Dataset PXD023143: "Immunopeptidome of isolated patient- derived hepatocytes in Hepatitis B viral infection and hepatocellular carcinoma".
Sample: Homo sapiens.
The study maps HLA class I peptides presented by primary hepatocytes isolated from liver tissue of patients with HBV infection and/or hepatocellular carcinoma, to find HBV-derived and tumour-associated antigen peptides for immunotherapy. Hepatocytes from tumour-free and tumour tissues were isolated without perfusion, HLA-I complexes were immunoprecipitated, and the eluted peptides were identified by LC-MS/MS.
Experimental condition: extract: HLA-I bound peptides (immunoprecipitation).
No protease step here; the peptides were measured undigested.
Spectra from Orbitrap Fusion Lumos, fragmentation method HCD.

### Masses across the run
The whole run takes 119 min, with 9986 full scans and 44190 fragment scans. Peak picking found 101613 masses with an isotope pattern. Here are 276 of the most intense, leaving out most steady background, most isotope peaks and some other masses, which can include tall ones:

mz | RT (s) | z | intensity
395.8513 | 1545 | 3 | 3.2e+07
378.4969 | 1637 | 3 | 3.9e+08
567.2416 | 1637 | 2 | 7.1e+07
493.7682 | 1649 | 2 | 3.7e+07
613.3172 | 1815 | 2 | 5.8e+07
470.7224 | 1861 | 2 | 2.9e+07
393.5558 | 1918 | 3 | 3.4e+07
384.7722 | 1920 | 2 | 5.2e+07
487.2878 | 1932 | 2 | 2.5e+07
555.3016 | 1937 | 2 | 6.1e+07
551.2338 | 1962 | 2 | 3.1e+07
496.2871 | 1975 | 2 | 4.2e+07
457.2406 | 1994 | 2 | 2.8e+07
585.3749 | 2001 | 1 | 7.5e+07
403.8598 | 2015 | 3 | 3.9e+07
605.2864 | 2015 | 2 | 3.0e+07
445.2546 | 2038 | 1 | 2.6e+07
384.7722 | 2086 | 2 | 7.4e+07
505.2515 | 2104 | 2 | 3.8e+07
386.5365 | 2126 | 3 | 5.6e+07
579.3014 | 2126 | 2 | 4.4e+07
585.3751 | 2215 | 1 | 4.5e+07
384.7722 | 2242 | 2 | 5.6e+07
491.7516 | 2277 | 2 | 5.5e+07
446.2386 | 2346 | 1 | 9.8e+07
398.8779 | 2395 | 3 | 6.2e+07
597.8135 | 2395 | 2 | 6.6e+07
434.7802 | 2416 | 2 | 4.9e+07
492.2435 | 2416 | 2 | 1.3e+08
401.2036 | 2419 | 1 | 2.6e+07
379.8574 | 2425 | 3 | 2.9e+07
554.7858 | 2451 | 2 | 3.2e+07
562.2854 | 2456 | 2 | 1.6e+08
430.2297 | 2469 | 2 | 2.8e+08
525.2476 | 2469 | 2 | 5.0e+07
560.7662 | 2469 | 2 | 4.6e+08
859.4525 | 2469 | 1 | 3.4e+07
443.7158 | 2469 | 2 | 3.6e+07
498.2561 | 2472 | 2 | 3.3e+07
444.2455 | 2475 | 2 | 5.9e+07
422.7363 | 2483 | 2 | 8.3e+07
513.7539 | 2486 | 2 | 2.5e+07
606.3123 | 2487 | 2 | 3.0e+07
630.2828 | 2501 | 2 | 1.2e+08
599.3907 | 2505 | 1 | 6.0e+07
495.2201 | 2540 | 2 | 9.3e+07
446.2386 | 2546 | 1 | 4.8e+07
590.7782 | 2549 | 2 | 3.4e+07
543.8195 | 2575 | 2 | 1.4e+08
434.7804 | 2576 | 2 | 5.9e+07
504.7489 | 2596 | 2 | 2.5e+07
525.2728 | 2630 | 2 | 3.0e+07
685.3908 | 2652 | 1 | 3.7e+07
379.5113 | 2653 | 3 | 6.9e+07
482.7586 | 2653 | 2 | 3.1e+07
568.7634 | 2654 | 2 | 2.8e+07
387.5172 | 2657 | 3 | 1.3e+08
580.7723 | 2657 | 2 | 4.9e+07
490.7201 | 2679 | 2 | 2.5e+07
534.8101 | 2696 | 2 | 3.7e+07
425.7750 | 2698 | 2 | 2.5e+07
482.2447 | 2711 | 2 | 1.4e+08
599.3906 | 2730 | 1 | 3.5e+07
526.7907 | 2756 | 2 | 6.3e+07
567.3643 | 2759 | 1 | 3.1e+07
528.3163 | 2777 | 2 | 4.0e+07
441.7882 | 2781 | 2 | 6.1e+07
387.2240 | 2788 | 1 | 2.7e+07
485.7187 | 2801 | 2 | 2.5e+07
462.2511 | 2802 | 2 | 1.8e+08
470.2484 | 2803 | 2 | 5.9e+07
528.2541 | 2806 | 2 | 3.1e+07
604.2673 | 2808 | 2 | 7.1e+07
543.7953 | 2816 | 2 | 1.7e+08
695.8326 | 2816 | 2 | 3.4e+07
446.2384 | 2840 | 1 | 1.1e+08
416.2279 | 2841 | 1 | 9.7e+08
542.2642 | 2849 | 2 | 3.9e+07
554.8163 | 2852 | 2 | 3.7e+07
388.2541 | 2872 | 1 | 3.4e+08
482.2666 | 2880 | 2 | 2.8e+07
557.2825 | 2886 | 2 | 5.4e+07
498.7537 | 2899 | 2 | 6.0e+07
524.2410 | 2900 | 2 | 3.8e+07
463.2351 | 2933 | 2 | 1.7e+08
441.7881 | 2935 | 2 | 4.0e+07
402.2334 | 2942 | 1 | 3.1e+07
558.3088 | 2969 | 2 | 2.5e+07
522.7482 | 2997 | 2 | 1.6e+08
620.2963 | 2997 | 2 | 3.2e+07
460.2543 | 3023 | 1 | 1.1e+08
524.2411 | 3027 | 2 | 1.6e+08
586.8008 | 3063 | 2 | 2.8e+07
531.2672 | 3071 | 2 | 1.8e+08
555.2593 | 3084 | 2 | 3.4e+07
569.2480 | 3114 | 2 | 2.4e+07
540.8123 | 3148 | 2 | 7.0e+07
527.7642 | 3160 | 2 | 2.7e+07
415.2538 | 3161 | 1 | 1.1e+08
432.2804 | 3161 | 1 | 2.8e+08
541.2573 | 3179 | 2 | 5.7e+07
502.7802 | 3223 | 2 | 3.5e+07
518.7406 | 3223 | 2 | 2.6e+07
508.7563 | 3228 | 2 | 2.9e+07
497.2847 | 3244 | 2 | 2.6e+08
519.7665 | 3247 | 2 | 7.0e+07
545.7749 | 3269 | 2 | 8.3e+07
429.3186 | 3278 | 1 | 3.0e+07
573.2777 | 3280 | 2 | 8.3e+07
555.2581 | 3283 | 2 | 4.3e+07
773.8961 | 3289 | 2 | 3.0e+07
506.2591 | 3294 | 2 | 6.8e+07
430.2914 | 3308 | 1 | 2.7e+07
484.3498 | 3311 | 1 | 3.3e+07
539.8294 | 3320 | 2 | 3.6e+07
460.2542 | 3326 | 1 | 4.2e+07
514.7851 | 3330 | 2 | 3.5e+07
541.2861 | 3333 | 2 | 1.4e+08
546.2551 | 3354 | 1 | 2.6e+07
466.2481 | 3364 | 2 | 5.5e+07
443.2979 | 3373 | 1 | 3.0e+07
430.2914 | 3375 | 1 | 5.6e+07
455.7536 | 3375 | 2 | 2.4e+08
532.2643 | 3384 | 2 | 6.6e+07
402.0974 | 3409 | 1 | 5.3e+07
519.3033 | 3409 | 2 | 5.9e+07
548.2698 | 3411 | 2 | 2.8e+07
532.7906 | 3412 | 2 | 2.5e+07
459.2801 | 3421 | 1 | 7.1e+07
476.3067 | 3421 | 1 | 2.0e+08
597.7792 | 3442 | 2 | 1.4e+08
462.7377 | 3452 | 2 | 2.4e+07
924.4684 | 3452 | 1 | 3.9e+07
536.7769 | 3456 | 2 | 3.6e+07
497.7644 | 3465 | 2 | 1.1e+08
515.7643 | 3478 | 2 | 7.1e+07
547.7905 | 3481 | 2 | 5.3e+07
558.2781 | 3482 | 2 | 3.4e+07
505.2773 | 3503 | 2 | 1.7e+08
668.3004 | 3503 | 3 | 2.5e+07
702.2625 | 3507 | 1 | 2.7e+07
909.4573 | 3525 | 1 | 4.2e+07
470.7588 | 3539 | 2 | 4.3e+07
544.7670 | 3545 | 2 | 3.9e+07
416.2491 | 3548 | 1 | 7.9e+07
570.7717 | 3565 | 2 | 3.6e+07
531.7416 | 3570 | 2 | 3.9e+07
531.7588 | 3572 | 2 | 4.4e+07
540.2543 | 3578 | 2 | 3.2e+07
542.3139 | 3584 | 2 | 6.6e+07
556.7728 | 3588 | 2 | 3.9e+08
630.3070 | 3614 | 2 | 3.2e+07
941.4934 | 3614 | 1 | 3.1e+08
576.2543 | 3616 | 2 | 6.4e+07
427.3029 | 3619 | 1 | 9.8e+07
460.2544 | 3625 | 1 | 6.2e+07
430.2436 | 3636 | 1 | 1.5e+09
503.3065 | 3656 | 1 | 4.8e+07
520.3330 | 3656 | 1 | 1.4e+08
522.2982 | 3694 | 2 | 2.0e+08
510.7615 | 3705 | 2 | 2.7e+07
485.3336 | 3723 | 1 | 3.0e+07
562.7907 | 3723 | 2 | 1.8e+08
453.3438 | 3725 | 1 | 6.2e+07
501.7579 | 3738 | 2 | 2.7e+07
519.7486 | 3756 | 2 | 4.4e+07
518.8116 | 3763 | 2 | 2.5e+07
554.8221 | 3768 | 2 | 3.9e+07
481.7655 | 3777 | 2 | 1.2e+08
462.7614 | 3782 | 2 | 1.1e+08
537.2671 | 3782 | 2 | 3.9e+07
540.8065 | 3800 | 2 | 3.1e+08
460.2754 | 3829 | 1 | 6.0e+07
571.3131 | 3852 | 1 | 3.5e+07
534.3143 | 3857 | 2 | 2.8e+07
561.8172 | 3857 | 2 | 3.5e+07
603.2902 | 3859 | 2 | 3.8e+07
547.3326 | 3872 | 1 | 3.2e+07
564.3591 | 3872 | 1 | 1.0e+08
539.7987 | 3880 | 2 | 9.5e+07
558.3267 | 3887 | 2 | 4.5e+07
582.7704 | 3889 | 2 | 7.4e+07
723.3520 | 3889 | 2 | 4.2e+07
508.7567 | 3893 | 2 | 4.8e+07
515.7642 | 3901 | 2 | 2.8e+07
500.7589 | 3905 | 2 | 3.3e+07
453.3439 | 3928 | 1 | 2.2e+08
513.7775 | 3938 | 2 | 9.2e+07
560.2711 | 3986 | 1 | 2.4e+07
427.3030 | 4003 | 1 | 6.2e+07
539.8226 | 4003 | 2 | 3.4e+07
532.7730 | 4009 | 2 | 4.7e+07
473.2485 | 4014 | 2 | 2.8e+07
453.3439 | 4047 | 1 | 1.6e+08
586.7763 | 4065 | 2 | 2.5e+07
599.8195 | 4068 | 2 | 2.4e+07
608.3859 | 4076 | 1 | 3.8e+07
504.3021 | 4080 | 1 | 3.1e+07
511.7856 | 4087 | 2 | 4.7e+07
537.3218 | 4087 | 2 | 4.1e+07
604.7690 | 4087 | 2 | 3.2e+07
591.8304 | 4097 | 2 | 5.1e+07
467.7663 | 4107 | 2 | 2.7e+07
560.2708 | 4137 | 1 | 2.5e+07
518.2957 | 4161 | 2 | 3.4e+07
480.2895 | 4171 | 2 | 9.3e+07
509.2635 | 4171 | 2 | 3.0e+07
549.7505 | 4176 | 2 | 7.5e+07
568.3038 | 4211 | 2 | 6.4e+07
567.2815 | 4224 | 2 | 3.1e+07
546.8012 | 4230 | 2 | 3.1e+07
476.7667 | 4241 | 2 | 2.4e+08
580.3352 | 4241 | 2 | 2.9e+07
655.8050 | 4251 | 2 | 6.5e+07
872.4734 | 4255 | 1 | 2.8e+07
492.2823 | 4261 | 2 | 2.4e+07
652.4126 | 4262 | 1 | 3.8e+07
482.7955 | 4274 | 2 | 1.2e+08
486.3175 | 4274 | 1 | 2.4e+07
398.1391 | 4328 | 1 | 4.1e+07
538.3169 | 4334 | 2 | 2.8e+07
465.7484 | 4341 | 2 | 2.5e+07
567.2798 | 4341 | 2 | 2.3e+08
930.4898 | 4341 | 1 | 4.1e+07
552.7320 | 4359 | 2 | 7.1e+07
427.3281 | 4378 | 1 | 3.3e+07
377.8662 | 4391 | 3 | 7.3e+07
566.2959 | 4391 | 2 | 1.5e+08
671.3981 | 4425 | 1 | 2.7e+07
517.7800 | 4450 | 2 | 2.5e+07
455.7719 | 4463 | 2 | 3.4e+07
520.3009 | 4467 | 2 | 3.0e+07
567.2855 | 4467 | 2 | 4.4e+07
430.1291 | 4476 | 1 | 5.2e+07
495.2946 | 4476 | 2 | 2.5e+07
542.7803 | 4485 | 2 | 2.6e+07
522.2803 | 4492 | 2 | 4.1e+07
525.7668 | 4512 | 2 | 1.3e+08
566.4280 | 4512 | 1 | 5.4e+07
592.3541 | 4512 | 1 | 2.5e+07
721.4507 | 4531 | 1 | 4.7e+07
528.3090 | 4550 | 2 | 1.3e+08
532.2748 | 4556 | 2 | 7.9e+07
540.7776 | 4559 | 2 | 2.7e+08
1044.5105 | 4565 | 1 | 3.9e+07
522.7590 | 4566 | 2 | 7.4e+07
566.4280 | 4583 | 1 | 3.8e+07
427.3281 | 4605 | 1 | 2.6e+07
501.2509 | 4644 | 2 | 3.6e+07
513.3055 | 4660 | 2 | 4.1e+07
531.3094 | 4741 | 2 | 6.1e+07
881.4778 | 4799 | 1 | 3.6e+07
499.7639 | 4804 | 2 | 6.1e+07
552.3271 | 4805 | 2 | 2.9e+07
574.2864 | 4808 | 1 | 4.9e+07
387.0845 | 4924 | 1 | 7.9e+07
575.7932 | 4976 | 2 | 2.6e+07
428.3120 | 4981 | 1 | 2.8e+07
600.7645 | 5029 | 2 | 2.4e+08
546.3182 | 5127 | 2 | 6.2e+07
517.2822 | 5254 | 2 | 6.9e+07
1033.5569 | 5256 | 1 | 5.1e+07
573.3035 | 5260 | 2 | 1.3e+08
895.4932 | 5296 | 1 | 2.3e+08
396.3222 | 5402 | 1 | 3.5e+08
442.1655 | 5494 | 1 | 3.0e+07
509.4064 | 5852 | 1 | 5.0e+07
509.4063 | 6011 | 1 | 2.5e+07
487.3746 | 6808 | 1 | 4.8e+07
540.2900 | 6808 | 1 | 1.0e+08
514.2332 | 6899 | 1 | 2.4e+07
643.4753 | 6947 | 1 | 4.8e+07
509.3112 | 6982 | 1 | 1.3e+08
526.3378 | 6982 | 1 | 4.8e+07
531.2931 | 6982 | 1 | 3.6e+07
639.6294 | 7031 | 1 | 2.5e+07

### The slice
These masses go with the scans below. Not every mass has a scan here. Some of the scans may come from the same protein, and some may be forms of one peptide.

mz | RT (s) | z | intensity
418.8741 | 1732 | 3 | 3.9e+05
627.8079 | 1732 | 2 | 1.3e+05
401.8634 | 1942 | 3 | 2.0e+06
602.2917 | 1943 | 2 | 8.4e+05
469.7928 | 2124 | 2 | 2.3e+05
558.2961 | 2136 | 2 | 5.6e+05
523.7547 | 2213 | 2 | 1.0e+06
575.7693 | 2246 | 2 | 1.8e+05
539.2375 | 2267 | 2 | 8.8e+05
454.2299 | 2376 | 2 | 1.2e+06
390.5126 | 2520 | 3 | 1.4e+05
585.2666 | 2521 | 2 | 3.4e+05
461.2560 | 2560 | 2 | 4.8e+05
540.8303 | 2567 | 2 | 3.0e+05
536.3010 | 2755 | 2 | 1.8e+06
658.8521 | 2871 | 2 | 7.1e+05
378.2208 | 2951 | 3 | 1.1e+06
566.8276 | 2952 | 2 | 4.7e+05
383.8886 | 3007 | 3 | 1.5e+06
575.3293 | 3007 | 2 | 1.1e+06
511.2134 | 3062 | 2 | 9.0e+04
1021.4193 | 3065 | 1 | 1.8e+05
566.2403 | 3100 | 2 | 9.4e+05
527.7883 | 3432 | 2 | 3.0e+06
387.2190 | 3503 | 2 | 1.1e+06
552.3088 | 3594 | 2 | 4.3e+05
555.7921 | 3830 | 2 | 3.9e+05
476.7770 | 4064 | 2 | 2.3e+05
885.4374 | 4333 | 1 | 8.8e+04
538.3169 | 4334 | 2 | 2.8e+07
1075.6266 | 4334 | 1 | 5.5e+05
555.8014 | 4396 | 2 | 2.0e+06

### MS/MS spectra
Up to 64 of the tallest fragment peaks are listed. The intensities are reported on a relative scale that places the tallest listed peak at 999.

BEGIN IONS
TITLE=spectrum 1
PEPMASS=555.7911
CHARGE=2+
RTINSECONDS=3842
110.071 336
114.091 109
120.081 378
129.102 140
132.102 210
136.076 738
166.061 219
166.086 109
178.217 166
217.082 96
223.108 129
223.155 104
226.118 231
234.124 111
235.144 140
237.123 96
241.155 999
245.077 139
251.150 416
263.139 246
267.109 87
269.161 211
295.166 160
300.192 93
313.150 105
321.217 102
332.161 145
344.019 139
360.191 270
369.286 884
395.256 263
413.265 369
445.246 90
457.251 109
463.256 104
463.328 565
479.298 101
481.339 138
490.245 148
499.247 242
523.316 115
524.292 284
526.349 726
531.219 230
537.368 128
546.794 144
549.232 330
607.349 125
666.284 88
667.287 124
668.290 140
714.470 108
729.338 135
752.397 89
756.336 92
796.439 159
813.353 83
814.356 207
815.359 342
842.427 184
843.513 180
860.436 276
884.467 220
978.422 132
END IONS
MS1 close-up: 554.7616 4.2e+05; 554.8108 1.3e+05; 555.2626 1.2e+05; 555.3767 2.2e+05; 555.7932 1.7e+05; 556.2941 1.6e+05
ID: IHSM(ox)FPLHL
Estimated confidence: very strong, 99%
Protein: Serine/threonine-protein phosphatase 6 regulatory ankyrin repeat subunit B (ANKRD44, Q8N8A2)
Identified fragments: 132.102 -> y1, 269.161 -> y2, 479.298 -> y4, 860.436 -> y7, 499.247 -> y8++, 251.150 -> b2, 729.338 -> b6, 842.427 -> b7, 490.245 -> b8++, 114.091 -> y1-H2O, 796.439 -> y7-CH4SO, 223.155 -> a2, 110.071 -> Imm-H, 120.081 -> Imm-F

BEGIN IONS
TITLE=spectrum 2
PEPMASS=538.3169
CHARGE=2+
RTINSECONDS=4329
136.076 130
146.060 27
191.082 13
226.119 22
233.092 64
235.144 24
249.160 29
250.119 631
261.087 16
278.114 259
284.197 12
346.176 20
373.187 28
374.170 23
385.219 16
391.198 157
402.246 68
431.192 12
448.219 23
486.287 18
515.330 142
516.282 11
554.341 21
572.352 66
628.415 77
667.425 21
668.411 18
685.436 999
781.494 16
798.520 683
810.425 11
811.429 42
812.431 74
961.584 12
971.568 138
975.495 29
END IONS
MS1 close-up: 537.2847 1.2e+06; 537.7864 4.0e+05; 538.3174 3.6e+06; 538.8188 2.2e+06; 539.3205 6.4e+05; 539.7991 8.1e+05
ID: NYIGLINRI
Estimated confidence: very strong, 99%
Protein: Interferon-induced, double-stranded RNA-activated protein kinase (EIF2AK2, P19525)
Identified fragments: 402.246 -> y3, 515.330 -> y4, 628.415 -> y5, 685.436 -> y6, 798.520 -> y7, 961.584 -> y8, 278.114 -> b2, 391.198 -> b3, 448.219 -> b4, 385.219 -> y3-NH3, 668.411 -> y6-NH3, 781.494 -> y7-NH3, 261.087 -> b2-NH3, 373.187 -> b3-H2O, 374.170 -> b3-NH3, 431.192 -> b4-NH3, 250.119 -> a2, 284.197 -> internal IGL, 136.076 -> Imm-Y

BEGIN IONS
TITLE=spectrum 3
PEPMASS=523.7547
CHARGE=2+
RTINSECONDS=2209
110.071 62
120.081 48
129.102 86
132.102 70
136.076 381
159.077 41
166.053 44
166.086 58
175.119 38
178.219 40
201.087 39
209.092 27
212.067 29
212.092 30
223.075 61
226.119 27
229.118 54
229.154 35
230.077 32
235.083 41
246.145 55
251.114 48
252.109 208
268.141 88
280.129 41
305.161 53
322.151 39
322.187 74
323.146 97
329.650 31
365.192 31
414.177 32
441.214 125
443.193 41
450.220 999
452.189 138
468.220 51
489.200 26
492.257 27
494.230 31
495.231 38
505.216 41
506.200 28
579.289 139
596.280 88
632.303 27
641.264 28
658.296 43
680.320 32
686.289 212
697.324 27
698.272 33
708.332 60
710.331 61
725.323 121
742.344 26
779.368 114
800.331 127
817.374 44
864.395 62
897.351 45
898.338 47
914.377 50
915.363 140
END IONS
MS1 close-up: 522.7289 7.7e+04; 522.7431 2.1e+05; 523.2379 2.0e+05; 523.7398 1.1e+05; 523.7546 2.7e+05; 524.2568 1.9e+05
ID: (pyro)-QRAEGAERF
Estimated confidence: very strong, 99%
Protein: Endonuclease domain-containing 1 protein (ENDOD1, O94919)
Identified fragments: 166.086 -> y1, 322.187 -> y2, 579.289 -> y5, 708.332 -> y6, 779.368 -> y7, 268.141 -> b2, 468.220 -> b4, 596.280 -> b6, 725.323 -> b7, 441.214 -> b8++, 305.161 -> y2-NH3, 251.114 -> b2-NH3, 322.151 -> b3-NH3, 864.395 -> b8-NH3, 697.324 -> a7, 120.081 -> Imm-F

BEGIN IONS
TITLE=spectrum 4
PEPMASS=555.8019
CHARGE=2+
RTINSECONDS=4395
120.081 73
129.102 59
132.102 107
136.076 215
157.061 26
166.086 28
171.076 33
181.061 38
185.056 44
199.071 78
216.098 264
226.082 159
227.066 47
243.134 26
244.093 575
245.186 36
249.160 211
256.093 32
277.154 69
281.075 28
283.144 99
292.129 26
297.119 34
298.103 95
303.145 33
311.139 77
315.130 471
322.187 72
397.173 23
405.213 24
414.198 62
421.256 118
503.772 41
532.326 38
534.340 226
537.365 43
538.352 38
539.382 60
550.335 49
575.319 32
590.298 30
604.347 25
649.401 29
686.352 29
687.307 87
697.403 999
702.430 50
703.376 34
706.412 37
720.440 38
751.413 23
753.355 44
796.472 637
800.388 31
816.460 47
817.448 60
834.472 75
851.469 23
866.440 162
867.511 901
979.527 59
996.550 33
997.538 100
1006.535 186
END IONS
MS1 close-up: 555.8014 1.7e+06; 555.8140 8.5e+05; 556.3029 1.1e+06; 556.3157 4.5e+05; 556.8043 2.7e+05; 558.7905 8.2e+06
ID: NEAVYLVRF
Estimated confidence: very strong, 99%
Protein: Nuclear cap-binding protein subunit 1 (NCBP1, Q09161)
Identified fragments: 166.086 -> y1, 322.187 -> y2, 421.256 -> y3, 534.340 -> y4, 697.403 -> y5, 796.472 -> y6, 867.511 -> y7, 996.550 -> y8, 244.093 -> b2, 315.130 -> b3, 414.198 -> b4, 979.527 -> y8-NH3, 226.082 -> b2-H2O, 227.066 -> b2-NH3, 297.119 -> b3-H2O, 298.103 -> b3-NH3, 397.173 -> b4-NH3, 216.098 -> a2, 532.326 -> internal YLVR, 120.081 -> Imm-F, 136.076 -> Imm-Y
Probably mixed in: IYQKAFDLI (2+, m/z 555.81): 132.102 -> y1, 245.186 -> y2, 277.154 -> b2, 405.213 -> b3, 604.347 -> b5, 706.412 -> y6, 751.413 -> b6, 834.472 -> y7, 866.440 -> b7, 997.538 -> y8

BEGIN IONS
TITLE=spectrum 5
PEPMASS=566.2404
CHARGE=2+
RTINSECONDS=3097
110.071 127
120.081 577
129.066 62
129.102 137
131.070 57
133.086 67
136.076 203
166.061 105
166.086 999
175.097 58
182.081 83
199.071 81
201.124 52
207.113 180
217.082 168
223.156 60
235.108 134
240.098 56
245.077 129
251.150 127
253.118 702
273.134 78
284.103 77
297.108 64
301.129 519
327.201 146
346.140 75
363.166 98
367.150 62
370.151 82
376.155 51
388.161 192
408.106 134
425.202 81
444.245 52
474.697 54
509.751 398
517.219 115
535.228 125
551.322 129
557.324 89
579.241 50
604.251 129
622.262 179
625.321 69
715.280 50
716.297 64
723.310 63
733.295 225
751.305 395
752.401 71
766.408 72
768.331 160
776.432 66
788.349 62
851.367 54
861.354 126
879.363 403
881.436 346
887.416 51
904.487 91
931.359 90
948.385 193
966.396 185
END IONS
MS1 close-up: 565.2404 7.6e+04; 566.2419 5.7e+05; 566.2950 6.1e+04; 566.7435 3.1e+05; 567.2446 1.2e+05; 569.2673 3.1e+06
ID: YHSFSEQSF
Estimated confidence: very strong, 99%
Protein: Solute carrier family 41 member 2 (SLC41A2, Q96JW4)
Identified fragments: 166.086 -> y1, 253.118 -> y2, 301.129 -> b2, 388.161 -> b3, 535.228 -> b4, 622.262 -> b5, 751.305 -> b6, 376.155 -> b6++, 879.363 -> b7, 966.396 -> b8, 235.108 -> y2-H2O, 363.166 -> y3-H2O, 579.241 -> y5-H2O, 370.151 -> b3-H2O, 517.219 -> b4-H2O, 604.251 -> b5-H2O, 733.295 -> b6-H2O, 367.150 -> b6-H2O++, 861.354 -> b7-H2O, 948.385 -> b8-H2O, 474.697 -> b8-H2O++, 273.134 -> a2, 723.310 -> a6, 851.367 -> a7, 199.071 -> internal SE-H2O, 217.082 -> internal SE, 110.071 -> Imm-H, 120.081 -> Imm-F, 136.076 -> Imm-Y

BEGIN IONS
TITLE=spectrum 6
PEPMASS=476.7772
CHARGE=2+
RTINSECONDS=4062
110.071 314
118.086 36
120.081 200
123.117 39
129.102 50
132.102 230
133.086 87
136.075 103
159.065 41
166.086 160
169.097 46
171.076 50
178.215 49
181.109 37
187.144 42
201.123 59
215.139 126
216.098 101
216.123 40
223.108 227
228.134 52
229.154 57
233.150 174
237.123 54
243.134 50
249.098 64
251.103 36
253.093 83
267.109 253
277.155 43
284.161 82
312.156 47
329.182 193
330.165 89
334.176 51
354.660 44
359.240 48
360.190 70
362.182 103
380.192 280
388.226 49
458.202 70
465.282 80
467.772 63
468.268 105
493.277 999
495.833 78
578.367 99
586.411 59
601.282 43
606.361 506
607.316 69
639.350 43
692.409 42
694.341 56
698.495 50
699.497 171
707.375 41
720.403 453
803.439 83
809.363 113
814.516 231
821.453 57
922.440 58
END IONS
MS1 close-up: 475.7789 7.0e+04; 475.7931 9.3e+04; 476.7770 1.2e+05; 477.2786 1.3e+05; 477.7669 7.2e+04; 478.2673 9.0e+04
ID: HELLINTL
Estimated confidence: very strong, 99%
Protein: Serine/threonine-protein phosphatase 6 regulatory ankyrin repeat subunit B (ANKRD44, Q8N8A2) (or a close relative)
Identified fragments: 132.102 -> y1, 233.150 -> y2, 267.109 -> b2, 380.192 -> b3, 493.277 -> b4, 606.361 -> b5, 720.403 -> b6, 821.453 -> b7, 215.139 -> y2-H2O, 329.182 -> y3-H2O, 330.165 -> y3-NH3, 249.098 -> b2-H2O, 362.182 -> b3-H2O, 803.439 -> b7-H2O, 465.282 -> a4, 578.367 -> a5, 692.409 -> a6, 467.772 -> parent-H2O++, 468.268 -> parent-NH3++, 216.098 -> internal NT, 228.134 -> internal IN, 243.134 -> internal EL, 110.071 -> Imm-H

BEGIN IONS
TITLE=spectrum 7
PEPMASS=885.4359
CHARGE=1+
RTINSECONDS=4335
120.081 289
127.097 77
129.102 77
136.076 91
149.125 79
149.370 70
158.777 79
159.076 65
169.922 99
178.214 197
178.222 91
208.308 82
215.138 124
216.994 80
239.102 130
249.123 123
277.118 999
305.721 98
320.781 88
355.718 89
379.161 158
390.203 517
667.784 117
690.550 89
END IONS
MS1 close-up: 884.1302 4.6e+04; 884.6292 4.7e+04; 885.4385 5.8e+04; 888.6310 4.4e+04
ID: FELVGTGY
Estimated confidence: strong, 90%
Protein: F-BAR domain only protein 2 (FCHO2, Q0JRZ9)
Identified fragments: 239.102 -> y2, 277.118 -> b2, 390.203 -> b3, 379.161 -> y4-H2O, 249.123 -> a2, 159.076 -> internal GT, 120.081 -> Imm-F, 136.076 -> Imm-Y

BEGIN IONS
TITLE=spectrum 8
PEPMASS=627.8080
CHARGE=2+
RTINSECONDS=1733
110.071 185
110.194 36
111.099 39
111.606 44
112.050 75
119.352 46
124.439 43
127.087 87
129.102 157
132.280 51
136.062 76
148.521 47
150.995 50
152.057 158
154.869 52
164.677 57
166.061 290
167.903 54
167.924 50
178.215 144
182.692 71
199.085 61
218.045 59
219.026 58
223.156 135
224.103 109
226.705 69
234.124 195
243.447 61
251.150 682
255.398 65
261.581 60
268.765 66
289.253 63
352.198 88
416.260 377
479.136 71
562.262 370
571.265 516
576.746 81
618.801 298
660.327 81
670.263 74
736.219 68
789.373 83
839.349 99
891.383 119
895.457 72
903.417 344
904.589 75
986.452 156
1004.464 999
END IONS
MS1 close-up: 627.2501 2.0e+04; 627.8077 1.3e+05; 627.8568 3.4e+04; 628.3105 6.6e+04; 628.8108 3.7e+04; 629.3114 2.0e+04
ID: IHTNEEDQRI
Estimated confidence: very strong, 99%
Protein: Glutamate-rich protein 5 (ERICH5, Q6P6B1)
Identified fragments: 416.260 -> y3, 660.327 -> y5, 789.373 -> y6, 903.417 -> y7, 1004.464 -> y8, 571.265 -> y9++, 251.150 -> b2, 352.198 -> b3, 839.349 -> b7, 562.262 -> b9++, 986.452 -> y8-H2O, 223.156 -> a2, 618.801 -> parent-H2O++, 110.071 -> Imm-H

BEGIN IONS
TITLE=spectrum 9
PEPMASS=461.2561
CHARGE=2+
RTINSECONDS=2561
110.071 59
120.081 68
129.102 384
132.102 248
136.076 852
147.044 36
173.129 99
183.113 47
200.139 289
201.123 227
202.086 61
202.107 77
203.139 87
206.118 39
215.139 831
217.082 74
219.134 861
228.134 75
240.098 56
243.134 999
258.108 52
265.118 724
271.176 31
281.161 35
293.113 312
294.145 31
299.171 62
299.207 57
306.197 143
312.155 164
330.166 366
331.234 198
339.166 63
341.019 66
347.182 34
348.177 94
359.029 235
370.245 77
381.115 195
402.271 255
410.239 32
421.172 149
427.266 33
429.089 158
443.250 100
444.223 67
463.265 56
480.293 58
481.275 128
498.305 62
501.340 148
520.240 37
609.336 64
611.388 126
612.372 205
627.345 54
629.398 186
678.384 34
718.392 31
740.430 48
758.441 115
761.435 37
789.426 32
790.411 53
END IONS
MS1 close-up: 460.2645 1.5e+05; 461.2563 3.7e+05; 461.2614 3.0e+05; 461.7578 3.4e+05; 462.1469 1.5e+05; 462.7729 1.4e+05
ID: YEQVAKAL
Estimated confidence: very strong, 99%
Protein: Chloride intracellular channel protein 1 (CLIC1, O00299)
Identified fragments: 132.102 -> y1, 203.139 -> y2, 331.234 -> y3, 402.271 -> y4, 501.340 -> y5, 629.398 -> y6, 758.441 -> y7, 293.113 -> b2, 421.172 -> b3, 520.240 -> b4, 790.411 -> b7, 612.372 -> y6-NH3, 740.430 -> y7-H2O, 265.118 -> a2, 271.176 -> internal AKA, 299.171 -> internal QVA, 299.207 -> internal VAK, 370.245 -> internal VAKA, 427.266 -> internal QVAK, 136.076 -> Imm-Y

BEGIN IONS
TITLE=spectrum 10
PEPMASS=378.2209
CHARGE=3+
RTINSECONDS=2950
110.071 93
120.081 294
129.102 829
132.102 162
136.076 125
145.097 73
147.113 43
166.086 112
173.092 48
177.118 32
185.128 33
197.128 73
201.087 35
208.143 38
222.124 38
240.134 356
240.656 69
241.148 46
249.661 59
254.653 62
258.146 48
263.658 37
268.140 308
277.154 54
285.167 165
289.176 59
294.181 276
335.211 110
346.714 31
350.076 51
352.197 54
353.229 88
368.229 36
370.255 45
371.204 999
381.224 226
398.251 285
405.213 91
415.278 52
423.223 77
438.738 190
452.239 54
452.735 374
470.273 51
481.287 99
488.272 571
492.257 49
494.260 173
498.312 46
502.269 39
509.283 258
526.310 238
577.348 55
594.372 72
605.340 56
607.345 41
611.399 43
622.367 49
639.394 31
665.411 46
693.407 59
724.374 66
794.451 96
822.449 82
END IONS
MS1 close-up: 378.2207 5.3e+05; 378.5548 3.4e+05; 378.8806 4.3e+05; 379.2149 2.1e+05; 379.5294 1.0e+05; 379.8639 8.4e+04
ID: QRIQLAEKF
Estimated confidence: very strong, 99%
Protein: Cap-specific mRNA (nucleoside-2'-O-)-methyltransferase 1 (CMTR1, Q8N1G2)
Identified fragments: 166.086 -> y1, 294.181 -> y2, 423.223 -> y3, 494.260 -> y4, 607.345 -> y5, 285.167 -> b2, 398.251 -> b3, 526.310 -> b4, 263.658 -> b4++, 639.394 -> b5, 277.154 -> y2-NH3, 405.213 -> y3-H2O, 268.140 -> b2-NH3, 381.224 -> b3-NH3, 509.283 -> b4-NH3, 254.653 -> b4-H2O++, 622.367 -> b5-NH3, 693.407 -> b6-NH3, 346.714 -> b6-H2O++, 822.449 -> b7-NH3, 370.255 -> a3, 498.312 -> a4, 611.399 -> a5, 120.081 -> Imm-F

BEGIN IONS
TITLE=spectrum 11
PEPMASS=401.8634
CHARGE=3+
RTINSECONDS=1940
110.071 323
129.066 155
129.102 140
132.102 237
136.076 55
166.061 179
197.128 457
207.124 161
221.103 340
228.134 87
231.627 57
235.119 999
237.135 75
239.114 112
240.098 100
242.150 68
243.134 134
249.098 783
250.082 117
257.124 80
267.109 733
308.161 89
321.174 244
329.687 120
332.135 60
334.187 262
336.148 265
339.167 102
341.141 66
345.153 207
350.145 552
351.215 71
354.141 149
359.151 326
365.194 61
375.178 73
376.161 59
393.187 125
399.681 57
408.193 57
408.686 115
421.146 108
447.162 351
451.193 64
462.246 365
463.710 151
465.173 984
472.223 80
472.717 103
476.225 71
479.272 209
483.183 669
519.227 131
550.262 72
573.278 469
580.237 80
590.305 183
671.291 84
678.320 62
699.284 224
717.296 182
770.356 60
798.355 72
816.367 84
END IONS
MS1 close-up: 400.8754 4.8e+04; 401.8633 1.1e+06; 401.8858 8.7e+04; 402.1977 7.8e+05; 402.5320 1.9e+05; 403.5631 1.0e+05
ID: EHTDPHVQQI
Estimated confidence: very strong, 99%
Protein: Protein zyg-11 homolog B (ZYG11B, Q9C0D3)
Identified fragments: 132.102 -> y1, 267.109 -> b2, 483.183 -> b4, 580.237 -> b5, 717.296 -> b6, 359.151 -> b6++, 816.367 -> b7, 408.686 -> b7++, 472.717 -> b8++, 242.150 -> y2-H2O, 243.134 -> y2-NH3, 249.098 -> b2-H2O, 350.145 -> b3-H2O, 465.173 -> b4-H2O, 699.284 -> b6-H2O, 798.355 -> b7-H2O, 399.681 -> b7-H2O++, 463.710 -> b8-H2O++, 239.114 -> a2, 207.124 -> internal PH-CO, 228.134 -> internal VQ, 235.119 -> internal PH, 237.135 -> internal HV, 257.124 -> internal QQ, 334.187 -> internal PHV, 354.141 -> internal HTD, 365.194 -> internal HVQ, 451.193 -> internal HTDP, 462.246 -> internal PHVQ, 590.305 -> internal PHVQQ, 110.071 -> Imm-H

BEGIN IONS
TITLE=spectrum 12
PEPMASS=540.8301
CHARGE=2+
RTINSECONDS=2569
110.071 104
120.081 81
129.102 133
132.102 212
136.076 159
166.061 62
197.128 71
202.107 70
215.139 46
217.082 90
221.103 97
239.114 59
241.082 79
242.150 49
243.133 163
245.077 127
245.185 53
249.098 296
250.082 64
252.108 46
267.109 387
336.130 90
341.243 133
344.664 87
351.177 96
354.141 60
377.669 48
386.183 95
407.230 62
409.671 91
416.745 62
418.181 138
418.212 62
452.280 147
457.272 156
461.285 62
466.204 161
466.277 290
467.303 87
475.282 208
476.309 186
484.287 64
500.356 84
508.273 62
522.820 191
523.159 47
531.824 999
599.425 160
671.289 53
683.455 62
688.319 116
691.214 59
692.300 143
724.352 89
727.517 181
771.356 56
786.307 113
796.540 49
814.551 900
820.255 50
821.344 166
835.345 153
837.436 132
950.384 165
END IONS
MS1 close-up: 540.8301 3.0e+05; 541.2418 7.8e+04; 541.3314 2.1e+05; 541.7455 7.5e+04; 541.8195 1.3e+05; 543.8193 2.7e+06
ID: EHSKVRLVI
Estimated confidence: very strong, 99%
Protein: DNA repair protein RAD51 homolog 3 (RAD51C, O43502)
Identified fragments: 132.102 -> y1, 500.356 -> y4, 599.425 -> y5, 727.517 -> y6, 814.551 -> y7, 476.309 -> y8++, 267.109 -> b2, 354.141 -> b3, 475.282 -> b8++, 796.540 -> y7-H2O, 467.303 -> y8-H2O++, 249.098 -> b2-H2O, 336.130 -> b3-H2O, 416.745 -> b7-H2O++, 466.277 -> b8-H2O++, 239.114 -> a2, 531.824 -> parent-H2O++, 110.071 -> Imm-H

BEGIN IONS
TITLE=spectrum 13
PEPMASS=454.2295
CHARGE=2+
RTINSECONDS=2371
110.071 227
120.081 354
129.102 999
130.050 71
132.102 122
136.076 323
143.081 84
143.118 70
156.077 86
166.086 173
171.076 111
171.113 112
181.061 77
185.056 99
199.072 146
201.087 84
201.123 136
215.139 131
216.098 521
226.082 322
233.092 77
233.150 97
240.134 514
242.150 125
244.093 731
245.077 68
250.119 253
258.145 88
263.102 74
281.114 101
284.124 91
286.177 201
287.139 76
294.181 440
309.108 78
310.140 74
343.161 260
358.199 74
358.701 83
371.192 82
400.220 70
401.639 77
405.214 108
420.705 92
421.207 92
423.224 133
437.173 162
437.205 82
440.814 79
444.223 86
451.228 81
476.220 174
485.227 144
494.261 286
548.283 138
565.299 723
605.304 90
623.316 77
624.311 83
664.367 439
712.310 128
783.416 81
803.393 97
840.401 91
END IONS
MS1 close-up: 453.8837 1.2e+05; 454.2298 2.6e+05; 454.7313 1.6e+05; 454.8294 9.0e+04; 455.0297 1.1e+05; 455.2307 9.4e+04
ID: NEVAAEKF
Estimated confidence: very strong, 99%
Protein: Glycerol-3-phosphate dehydrogenase 1-like protein (GPD1L, Q8N335)
Identified fragments: 166.086 -> y1, 294.181 -> y2, 423.224 -> y3, 494.261 -> y4, 565.299 -> y5, 664.367 -> y6, 244.093 -> b2, 343.161 -> b3, 405.214 -> y3-H2O, 226.082 -> b2-H2O, 216.098 -> a2, 143.081 -> internal AA, 143.118 -> internal VA-CO, 171.113 -> internal VA, 201.087 -> internal AE, 240.134 -> internal EK-H2O, 242.150 -> internal VAA, 258.145 -> internal EK, 371.192 -> internal EVAA, 400.220 -> internal AAEK, 120.081 -> Imm-F

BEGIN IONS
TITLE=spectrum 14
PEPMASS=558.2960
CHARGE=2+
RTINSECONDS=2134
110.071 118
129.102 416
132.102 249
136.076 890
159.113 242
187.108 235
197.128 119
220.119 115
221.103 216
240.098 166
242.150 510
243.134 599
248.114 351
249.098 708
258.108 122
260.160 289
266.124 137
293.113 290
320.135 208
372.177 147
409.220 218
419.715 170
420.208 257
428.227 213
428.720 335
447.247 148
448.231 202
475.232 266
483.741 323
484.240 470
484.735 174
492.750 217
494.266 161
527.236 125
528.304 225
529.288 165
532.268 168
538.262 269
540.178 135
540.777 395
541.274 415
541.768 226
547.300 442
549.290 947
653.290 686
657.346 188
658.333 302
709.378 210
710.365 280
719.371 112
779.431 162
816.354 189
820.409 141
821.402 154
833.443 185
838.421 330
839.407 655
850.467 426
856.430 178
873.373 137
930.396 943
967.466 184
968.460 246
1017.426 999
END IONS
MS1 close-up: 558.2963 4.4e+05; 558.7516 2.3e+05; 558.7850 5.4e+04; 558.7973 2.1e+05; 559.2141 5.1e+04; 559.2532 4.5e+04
ID: QHAKVYEQL
Estimated confidence: very strong, 99%
Protein: Cerebellar degeneration-related protein 2 (CDR2, Q01850) (or a close relative)
Identified fragments: 132.102 -> y1, 260.160 -> y2, 779.431 -> y6, 850.467 -> y7, 494.266 -> y8++, 266.124 -> b2, 856.430 -> b7, 428.720 -> b7++, 492.750 -> b8++, 242.150 -> y2-H2O, 243.134 -> y2-NH3, 372.177 -> y3-NH3, 833.443 -> y7-NH3, 248.114 -> b2-H2O, 249.098 -> b2-NH3, 320.135 -> b3-NH3, 447.247 -> b4-H2O, 448.231 -> b4-NH3, 547.300 -> b5-NH3, 709.378 -> b6-H2O, 710.365 -> b6-NH3, 838.421 -> b7-H2O, 839.407 -> b7-NH3, 419.715 -> b7-H2O++, 420.208 -> b7-NH3++, 967.466 -> b8-NH3, 483.741 -> b8-H2O++, 484.240 -> b8-NH3++, 549.290 -> parent-H2O++, 240.098 -> internal EQ-H2O, 258.108 -> internal EQ, 293.113 -> internal YE, 110.071 -> Imm-H, 136.076 -> Imm-Y

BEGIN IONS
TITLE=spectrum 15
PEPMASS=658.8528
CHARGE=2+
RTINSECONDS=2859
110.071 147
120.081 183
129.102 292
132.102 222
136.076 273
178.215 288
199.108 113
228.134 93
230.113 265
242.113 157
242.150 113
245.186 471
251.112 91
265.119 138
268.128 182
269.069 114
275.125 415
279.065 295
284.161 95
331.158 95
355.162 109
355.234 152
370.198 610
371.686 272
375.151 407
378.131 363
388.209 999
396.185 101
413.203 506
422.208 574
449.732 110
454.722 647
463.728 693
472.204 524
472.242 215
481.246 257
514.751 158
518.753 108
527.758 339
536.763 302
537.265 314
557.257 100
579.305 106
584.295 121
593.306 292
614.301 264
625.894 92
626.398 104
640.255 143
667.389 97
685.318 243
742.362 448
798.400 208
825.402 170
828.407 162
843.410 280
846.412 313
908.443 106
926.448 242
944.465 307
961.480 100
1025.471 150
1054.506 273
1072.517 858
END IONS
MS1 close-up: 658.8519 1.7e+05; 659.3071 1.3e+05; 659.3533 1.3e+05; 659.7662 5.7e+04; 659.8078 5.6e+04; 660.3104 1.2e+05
ID: HHIPEQTTQLL
Estimated confidence: very strong, 99%
Protein: Vacuolar protein sorting-associated protein 11 homolog (VPS11, Q9H270)
Identified fragments: 132.102 -> y1, 245.186 -> y2, 275.125 -> b2, 388.209 -> b3, 614.301 -> b5, 742.362 -> b6, 371.686 -> b6++, 843.410 -> b7, 422.208 -> b7++, 944.465 -> b8, 1072.517 -> b9, 536.763 -> b9++, 593.306 -> b10++, 355.234 -> y3-H2O, 370.198 -> b3-H2O, 825.402 -> b7-H2O, 413.203 -> b7-H2O++, 926.448 -> b8-H2O, 463.728 -> b8-H2O++, 1054.506 -> b9-H2O, 527.758 -> b9-H2O++, 584.295 -> b10-H2O++, 230.113 -> internal QT, 242.150 -> internal QL, 331.158 -> internal QTT, 355.162 -> internal PEQ, 557.257 -> internal PEQTT, 685.318 -> internal PEQTTQ, 110.071 -> Imm-H, 537.265 -> b9++ 13C

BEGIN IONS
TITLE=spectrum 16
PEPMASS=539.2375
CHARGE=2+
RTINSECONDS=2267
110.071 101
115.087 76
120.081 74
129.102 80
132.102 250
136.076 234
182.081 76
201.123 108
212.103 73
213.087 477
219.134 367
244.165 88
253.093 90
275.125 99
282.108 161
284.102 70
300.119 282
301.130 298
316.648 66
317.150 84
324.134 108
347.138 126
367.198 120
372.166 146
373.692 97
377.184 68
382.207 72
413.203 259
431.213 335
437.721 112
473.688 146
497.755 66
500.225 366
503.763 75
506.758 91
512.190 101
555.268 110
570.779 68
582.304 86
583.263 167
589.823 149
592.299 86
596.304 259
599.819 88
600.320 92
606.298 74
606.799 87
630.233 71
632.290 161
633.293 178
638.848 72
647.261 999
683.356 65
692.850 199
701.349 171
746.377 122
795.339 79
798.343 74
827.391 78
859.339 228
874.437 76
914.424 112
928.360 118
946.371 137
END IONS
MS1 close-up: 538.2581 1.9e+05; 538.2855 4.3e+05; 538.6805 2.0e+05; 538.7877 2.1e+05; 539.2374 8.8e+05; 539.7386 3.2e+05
ID: YHAQM(ox)PDSL
Estimated confidence: very strong, 99%
Protein: Protein ELYS (AHCTF1, Q8WYP5)
Identified fragments: 132.102 -> y1, 219.134 -> y2, 431.213 -> y4, 301.130 -> b2, 372.166 -> b3, 500.225 -> b4, 647.261 -> b5, 324.134 -> b5++, 859.339 -> b7, 946.371 -> b8, 473.688 -> b8++, 201.123 -> y2-H2O, 413.203 -> y4-H2O, 583.263 -> b5-CH4SO, 630.233 -> b5-NH3, 795.339 -> b7-CH4SO, 928.360 -> b8-H2O, 213.087 -> internal PD, 282.108 -> internal PDS-H2O, 300.119 -> internal PDS, 347.138 -> internal AQM(ox), 110.071 -> Imm-H, 136.076 -> Imm-Y

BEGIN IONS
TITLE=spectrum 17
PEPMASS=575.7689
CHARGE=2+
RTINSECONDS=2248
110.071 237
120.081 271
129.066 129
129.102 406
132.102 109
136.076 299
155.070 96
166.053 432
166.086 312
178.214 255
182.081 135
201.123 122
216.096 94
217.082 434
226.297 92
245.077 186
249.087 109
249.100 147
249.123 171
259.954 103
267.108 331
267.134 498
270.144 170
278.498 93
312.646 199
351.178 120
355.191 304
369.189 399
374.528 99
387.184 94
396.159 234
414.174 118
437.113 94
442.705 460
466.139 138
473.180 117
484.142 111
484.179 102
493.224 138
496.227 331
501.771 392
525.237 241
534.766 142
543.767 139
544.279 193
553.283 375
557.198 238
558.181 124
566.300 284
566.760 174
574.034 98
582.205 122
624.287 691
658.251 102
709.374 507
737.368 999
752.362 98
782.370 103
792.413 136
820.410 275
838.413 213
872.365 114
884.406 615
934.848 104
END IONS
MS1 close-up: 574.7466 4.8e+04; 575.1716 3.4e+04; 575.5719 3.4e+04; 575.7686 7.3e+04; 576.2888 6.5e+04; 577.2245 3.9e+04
ID: RHSDQIM(ox)TF
Estimated confidence: very strong, 99%
Protein: BRCA1-A complex subunit Abraxas 1 (ABRAXAS1, Q6UWZ7)
Identified fragments: 166.086 -> y1, 267.134 -> y2, 414.174 -> y3, 496.227 -> b4, 624.287 -> b5, 312.646 -> b5++, 737.368 -> b6, 369.189 -> b6++, 884.406 -> b7, 442.705 -> b7++, 249.123 -> y2-H2O, 396.159 -> y3-H2O, 820.410 -> b7-CH4SO, 709.374 -> a6, 543.767 -> parent-CH4SO++, 566.760 -> parent-H2O++, 110.071 -> Imm-H, 120.081 -> Imm-F

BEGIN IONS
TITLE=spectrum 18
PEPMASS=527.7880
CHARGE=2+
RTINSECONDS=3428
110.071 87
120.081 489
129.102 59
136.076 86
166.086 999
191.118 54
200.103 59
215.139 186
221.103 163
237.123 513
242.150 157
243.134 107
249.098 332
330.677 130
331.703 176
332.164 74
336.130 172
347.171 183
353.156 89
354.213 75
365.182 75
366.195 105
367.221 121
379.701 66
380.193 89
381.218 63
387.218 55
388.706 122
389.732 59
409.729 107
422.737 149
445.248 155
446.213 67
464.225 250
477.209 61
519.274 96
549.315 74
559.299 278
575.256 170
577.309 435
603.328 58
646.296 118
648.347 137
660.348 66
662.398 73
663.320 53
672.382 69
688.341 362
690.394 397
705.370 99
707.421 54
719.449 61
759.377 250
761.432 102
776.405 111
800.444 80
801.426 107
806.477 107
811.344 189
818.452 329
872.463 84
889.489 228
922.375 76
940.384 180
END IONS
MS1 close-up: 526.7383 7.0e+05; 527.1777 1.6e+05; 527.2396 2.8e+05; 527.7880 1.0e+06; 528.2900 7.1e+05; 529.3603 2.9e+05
ID: (pyro)-QHSKIIQAF
Estimated confidence: very strong, 99%
Protein: Protein ELYS (AHCTF1, Q8WYP5)
Identified fragments: 166.086 -> y1, 237.123 -> y2, 365.182 -> y3, 719.449 -> y6, 806.477 -> y7, 249.098 -> b2, 336.130 -> b3, 464.225 -> b4, 577.309 -> b5, 690.394 -> b6, 818.452 -> b7, 409.729 -> b7++, 889.489 -> b8, 445.248 -> b8++, 347.171 -> y3-H2O, 446.213 -> b4-H2O, 559.299 -> b5-H2O, 672.382 -> b6-H2O, 800.444 -> b7-H2O, 801.426 -> b7-NH3, 872.463 -> b8-NH3, 221.103 -> a2, 549.315 -> a5, 662.398 -> a6, 519.274 -> parent-NH3++, 200.103 -> internal QA, 242.150 -> internal IQ, 110.071 -> Imm-H, 120.081 -> Imm-F

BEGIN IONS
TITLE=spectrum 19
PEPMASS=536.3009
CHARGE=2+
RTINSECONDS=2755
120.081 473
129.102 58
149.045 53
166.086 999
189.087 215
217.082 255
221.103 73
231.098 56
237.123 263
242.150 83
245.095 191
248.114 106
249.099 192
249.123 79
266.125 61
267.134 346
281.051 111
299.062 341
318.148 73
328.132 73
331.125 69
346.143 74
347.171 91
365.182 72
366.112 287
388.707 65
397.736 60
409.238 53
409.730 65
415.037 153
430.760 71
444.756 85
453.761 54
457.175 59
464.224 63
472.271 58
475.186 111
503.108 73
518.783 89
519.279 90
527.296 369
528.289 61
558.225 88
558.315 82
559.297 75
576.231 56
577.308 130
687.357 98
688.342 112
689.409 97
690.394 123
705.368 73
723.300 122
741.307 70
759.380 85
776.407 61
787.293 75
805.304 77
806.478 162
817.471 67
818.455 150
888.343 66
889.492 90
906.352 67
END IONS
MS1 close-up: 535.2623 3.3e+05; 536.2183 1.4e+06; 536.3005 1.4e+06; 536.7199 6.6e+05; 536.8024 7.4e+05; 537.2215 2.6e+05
Compared with scan 18, the neutral mass is about 17.03 Da heavier. Recurring here: scan 18's y1, y2, y3 and y7. Moved by the same mass, divided by the ion's charge: that scan's b2 to 266.125, b8++ to 453.761.
ID: QHSKIIQAF
Estimated confidence: very strong, 99%
Protein: Protein ELYS (AHCTF1, Q8WYP5)
Identified fragments: 166.086 -> y1, 237.123 -> y2, 365.182 -> y3, 806.478 -> y7, 472.271 -> y8++, 266.125 -> b2, 453.761 -> b8++, 347.171 -> y3-H2O, 248.114 -> b2-H2O, 249.099 -> b2-NH3, 464.224 -> b4-NH3, 577.308 -> b5-NH3, 689.409 -> b6-H2O, 690.394 -> b6-NH3, 817.471 -> b7-H2O, 818.455 -> b7-NH3, 409.238 -> b7-H2O++, 409.730 -> b7-NH3++, 889.492 -> b8-NH3, 444.756 -> b8-H2O++, 527.296 -> parent-H2O++, 242.150 -> internal IQ, 120.081 -> Imm-F

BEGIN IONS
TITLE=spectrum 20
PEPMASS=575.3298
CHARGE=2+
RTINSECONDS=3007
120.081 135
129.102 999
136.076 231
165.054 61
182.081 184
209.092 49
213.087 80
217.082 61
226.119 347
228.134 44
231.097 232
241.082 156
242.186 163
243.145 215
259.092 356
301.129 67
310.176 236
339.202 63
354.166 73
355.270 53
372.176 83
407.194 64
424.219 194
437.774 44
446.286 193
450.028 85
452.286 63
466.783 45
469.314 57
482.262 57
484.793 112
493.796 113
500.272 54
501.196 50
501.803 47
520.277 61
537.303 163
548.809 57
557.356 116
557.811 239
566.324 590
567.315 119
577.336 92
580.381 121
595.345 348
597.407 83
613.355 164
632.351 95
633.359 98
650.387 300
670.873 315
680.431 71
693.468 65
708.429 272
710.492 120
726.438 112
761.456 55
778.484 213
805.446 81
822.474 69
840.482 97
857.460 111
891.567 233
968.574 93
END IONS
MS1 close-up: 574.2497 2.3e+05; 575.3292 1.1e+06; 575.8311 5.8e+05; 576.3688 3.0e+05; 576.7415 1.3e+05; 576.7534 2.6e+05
ID: EELKLINKY
Estimated confidence: very strong, 99%
Protein: Cyclic nucleotide-gated channel alpha-1 (CNGA1, P29973)
Identified fragments: 182.081 -> y1, 310.176 -> y2, 424.219 -> y3, 537.303 -> y4, 650.387 -> y5, 778.484 -> y6, 891.567 -> y7, 446.286 -> y7++, 259.092 -> b2, 372.176 -> b3, 500.272 -> b4, 613.355 -> b5, 726.438 -> b6, 840.482 -> b7, 968.574 -> b8, 484.793 -> b8++, 407.194 -> y3-NH3, 520.277 -> y4-NH3, 633.359 -> y5-NH3, 761.456 -> y6-NH3, 437.774 -> y7-NH3++, 501.803 -> y8-H2O++, 241.082 -> b2-H2O, 354.166 -> b3-H2O, 482.262 -> b4-H2O, 595.345 -> b5-H2O, 708.429 -> b6-H2O, 822.474 -> b7-H2O, 231.097 -> a2, 566.324 -> parent-H2O++, 228.134 -> internal IN, 242.186 -> internal LK, 243.145 -> internal NK, 355.270 -> internal LKL, 469.314 -> internal KLIN, 136.076 -> Imm-Y

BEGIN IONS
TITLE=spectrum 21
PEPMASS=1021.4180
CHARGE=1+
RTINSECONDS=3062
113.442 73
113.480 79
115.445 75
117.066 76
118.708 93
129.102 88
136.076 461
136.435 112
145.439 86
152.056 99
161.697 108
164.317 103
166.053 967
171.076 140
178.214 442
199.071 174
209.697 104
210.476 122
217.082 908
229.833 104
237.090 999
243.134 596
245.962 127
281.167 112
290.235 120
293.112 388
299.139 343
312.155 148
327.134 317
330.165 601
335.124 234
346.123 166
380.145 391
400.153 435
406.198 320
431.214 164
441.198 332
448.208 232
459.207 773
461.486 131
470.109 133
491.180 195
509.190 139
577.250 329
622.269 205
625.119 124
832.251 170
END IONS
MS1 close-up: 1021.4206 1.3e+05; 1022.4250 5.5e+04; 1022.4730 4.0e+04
ID: SEIEYYAM(ox)
Estimated confidence: very strong, 99%
Protein: Large ribosomal subunit protein eL30 (RPL30, P62888)
Identified fragments: 166.053 -> y1, 237.090 -> y2, 400.153 -> y3, 217.082 -> b2, 330.165 -> b3, 459.207 -> b4, 622.269 -> b5, 441.198 -> b4-H2O, 431.214 -> a4, 243.134 -> internal EI, 293.112 -> internal EY, 299.139 -> internal YY-CO, 327.134 -> internal YY, 406.198 -> internal IEY, 136.076 -> Imm-Y

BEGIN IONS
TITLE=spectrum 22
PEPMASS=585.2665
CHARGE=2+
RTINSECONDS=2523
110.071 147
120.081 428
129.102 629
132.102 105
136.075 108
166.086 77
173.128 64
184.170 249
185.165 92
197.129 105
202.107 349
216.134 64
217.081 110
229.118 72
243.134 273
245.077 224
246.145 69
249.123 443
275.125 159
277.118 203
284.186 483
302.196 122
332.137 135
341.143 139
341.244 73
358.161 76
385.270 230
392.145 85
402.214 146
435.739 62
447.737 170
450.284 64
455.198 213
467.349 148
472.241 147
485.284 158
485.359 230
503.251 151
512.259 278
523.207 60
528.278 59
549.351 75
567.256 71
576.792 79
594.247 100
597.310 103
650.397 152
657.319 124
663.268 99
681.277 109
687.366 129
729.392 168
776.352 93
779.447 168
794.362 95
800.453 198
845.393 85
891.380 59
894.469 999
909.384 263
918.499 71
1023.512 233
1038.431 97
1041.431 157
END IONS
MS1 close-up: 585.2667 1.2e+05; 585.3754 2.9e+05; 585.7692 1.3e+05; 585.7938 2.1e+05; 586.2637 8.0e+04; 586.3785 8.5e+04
ID: HHTM(ox)ASLDEL
Estimated confidence: strong, 95%
Protein: F-BAR domain only protein 2 (FCHO2, Q0JRZ9)
Identified fragments: 132.102 -> y1, 275.125 -> b2, 523.207 -> b4, 594.247 -> b5, 681.277 -> b6, 341.143 -> b6++, 794.362 -> b7, 909.384 -> b8, 455.198 -> b8++, 1038.431 -> b9, 243.134 -> y2-H2O, 358.161 -> b3-H2O, 663.268 -> b6-H2O, 332.137 -> b6-H2O++, 776.352 -> b7-H2O, 845.393 -> b8-CH4SO, 891.380 -> b8-H2O, 110.071 -> Imm-H

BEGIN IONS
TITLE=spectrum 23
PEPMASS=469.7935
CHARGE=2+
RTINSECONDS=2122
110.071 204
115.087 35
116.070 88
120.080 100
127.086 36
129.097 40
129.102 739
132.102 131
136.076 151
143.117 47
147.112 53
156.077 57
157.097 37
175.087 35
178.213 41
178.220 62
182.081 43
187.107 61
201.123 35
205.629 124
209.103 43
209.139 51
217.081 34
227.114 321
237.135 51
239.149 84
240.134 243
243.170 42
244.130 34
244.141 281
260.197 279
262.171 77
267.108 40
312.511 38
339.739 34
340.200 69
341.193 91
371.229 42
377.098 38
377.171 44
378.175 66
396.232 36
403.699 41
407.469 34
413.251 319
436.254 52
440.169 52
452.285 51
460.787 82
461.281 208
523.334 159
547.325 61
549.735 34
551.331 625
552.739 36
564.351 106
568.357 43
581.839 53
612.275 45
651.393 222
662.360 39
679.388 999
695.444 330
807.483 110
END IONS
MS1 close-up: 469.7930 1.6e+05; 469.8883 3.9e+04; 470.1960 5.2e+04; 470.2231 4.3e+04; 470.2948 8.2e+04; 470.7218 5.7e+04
ID: SRPPLQKL
Estimated confidence: very strong, 99%
Protein: Glutamate-rich protein 5 (ERICH5, Q6P6B1)
Identified fragments: 132.102 -> y1, 260.197 -> y2, 695.444 -> y6, 244.141 -> b2, 341.193 -> b3, 551.331 -> b5, 679.388 -> b6, 340.200 -> b6++, 807.483 -> b7, 243.170 -> y2-NH3, 371.229 -> y3-NH3, 227.114 -> b2-NH3, 662.360 -> b6-NH3, 523.334 -> a5, 651.393 -> a6, 460.787 -> parent-H2O++, 461.281 -> parent-NH3++, 436.254 -> internal PPLQ, 564.351 -> internal PPLQK

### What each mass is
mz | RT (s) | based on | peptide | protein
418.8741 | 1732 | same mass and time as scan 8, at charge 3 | IHTNEEDQRI | ERICH5
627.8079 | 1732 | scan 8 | IHTNEEDQRI | ERICH5
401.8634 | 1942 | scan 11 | EHTDPHVQQI | ZYG11B
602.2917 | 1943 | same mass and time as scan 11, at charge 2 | EHTDPHVQQI | ZYG11B
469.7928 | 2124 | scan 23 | SRPPLQKL | ERICH5
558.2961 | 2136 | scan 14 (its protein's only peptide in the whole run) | QHAKVYEQL | CDR2 (or a close relative) (rests on one peptide)
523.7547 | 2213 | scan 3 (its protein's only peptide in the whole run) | (pyro)-QRAEGAERF | ENDOD1 (rests on one peptide)
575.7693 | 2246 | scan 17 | RHSDQIM(ox)TF | ABRAXAS1
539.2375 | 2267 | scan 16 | YHAQM(ox)PDSL | AHCTF1
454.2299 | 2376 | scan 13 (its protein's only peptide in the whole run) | NEVAAEKF | GPD1L (rests on one peptide)
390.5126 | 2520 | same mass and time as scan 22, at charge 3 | HHTM(ox)ASLDEL | FCHO2
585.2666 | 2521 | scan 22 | HHTM(ox)ASLDEL | FCHO2
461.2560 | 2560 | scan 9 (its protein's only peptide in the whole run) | YEQVAKAL | CLIC1 (rests on one peptide)
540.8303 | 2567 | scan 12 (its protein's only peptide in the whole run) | EHSKVRLVI | RAD51C (rests on one peptide)
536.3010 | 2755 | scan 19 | QHSKIIQAF | AHCTF1
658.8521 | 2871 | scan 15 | HHIPEQTTQLL | VPS11
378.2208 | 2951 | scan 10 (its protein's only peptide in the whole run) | QRIQLAEKF | CMTR1 (rests on one peptide)
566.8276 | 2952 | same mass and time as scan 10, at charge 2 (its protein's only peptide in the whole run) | QRIQLAEKF | CMTR1 (rests on one peptide)
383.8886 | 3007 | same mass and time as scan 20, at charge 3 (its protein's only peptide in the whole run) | EELKLINKY | CNGA1 (rests on one peptide)
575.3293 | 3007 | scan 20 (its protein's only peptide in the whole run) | EELKLINKY | CNGA1 (rests on one peptide)
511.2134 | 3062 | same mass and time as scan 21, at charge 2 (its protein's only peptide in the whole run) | SEIEYYAM(ox) | RPL30 (rests on one peptide)
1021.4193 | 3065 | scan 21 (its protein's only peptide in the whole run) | SEIEYYAM(ox) | RPL30 (rests on one peptide)
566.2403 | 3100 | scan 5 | YHSFSEQSF | SLC41A2
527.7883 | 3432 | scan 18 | (pyro)-QHSKIIQAF | AHCTF1
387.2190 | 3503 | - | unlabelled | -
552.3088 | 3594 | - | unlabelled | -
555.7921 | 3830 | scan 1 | IHSM(ox)FPLHL | ANKRD44
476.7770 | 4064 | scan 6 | HELLINTL | ANKRD44 (or a close relative)
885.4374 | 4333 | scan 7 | FELVGTGY | FCHO2
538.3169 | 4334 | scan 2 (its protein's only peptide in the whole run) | NYIGLINRI | EIF2AK2 (rests on one peptide)
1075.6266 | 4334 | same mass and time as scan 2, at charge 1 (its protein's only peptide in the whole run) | NYIGLINRI | EIF2AK2 (rests on one peptide)
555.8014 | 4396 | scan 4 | NEAVYLVRF | NCBP1

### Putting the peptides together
- Scans 1 and 6: 2 peptides of Serine/threonine-protein phosphatase 6 regulatory ankyrin repeat subunit B (ANKRD44, Q8N8A2). These scans cover residues 351-358 and 370-378 of its 993 residues. 1 of the peptides could also come from a close relative.
- Scans 7 and 22: 2 peptides of F-BAR domain only protein 2 (FCHO2, Q0JRZ9). These scans cover residues 368-377 and 785-792 of its 810 residues.
- Scans 8 and 23: 2 peptides of Glutamate-rich protein 5 (ERICH5, Q6P6B1). These scans cover residues 58-65 and 327-336 of its 374 residues.
- Scans 16, 18 and 19: 2 peptides of Protein ELYS (AHCTF1, Q8WYP5). These scans cover residues 408-416 and 842-850 of its 2266 residues.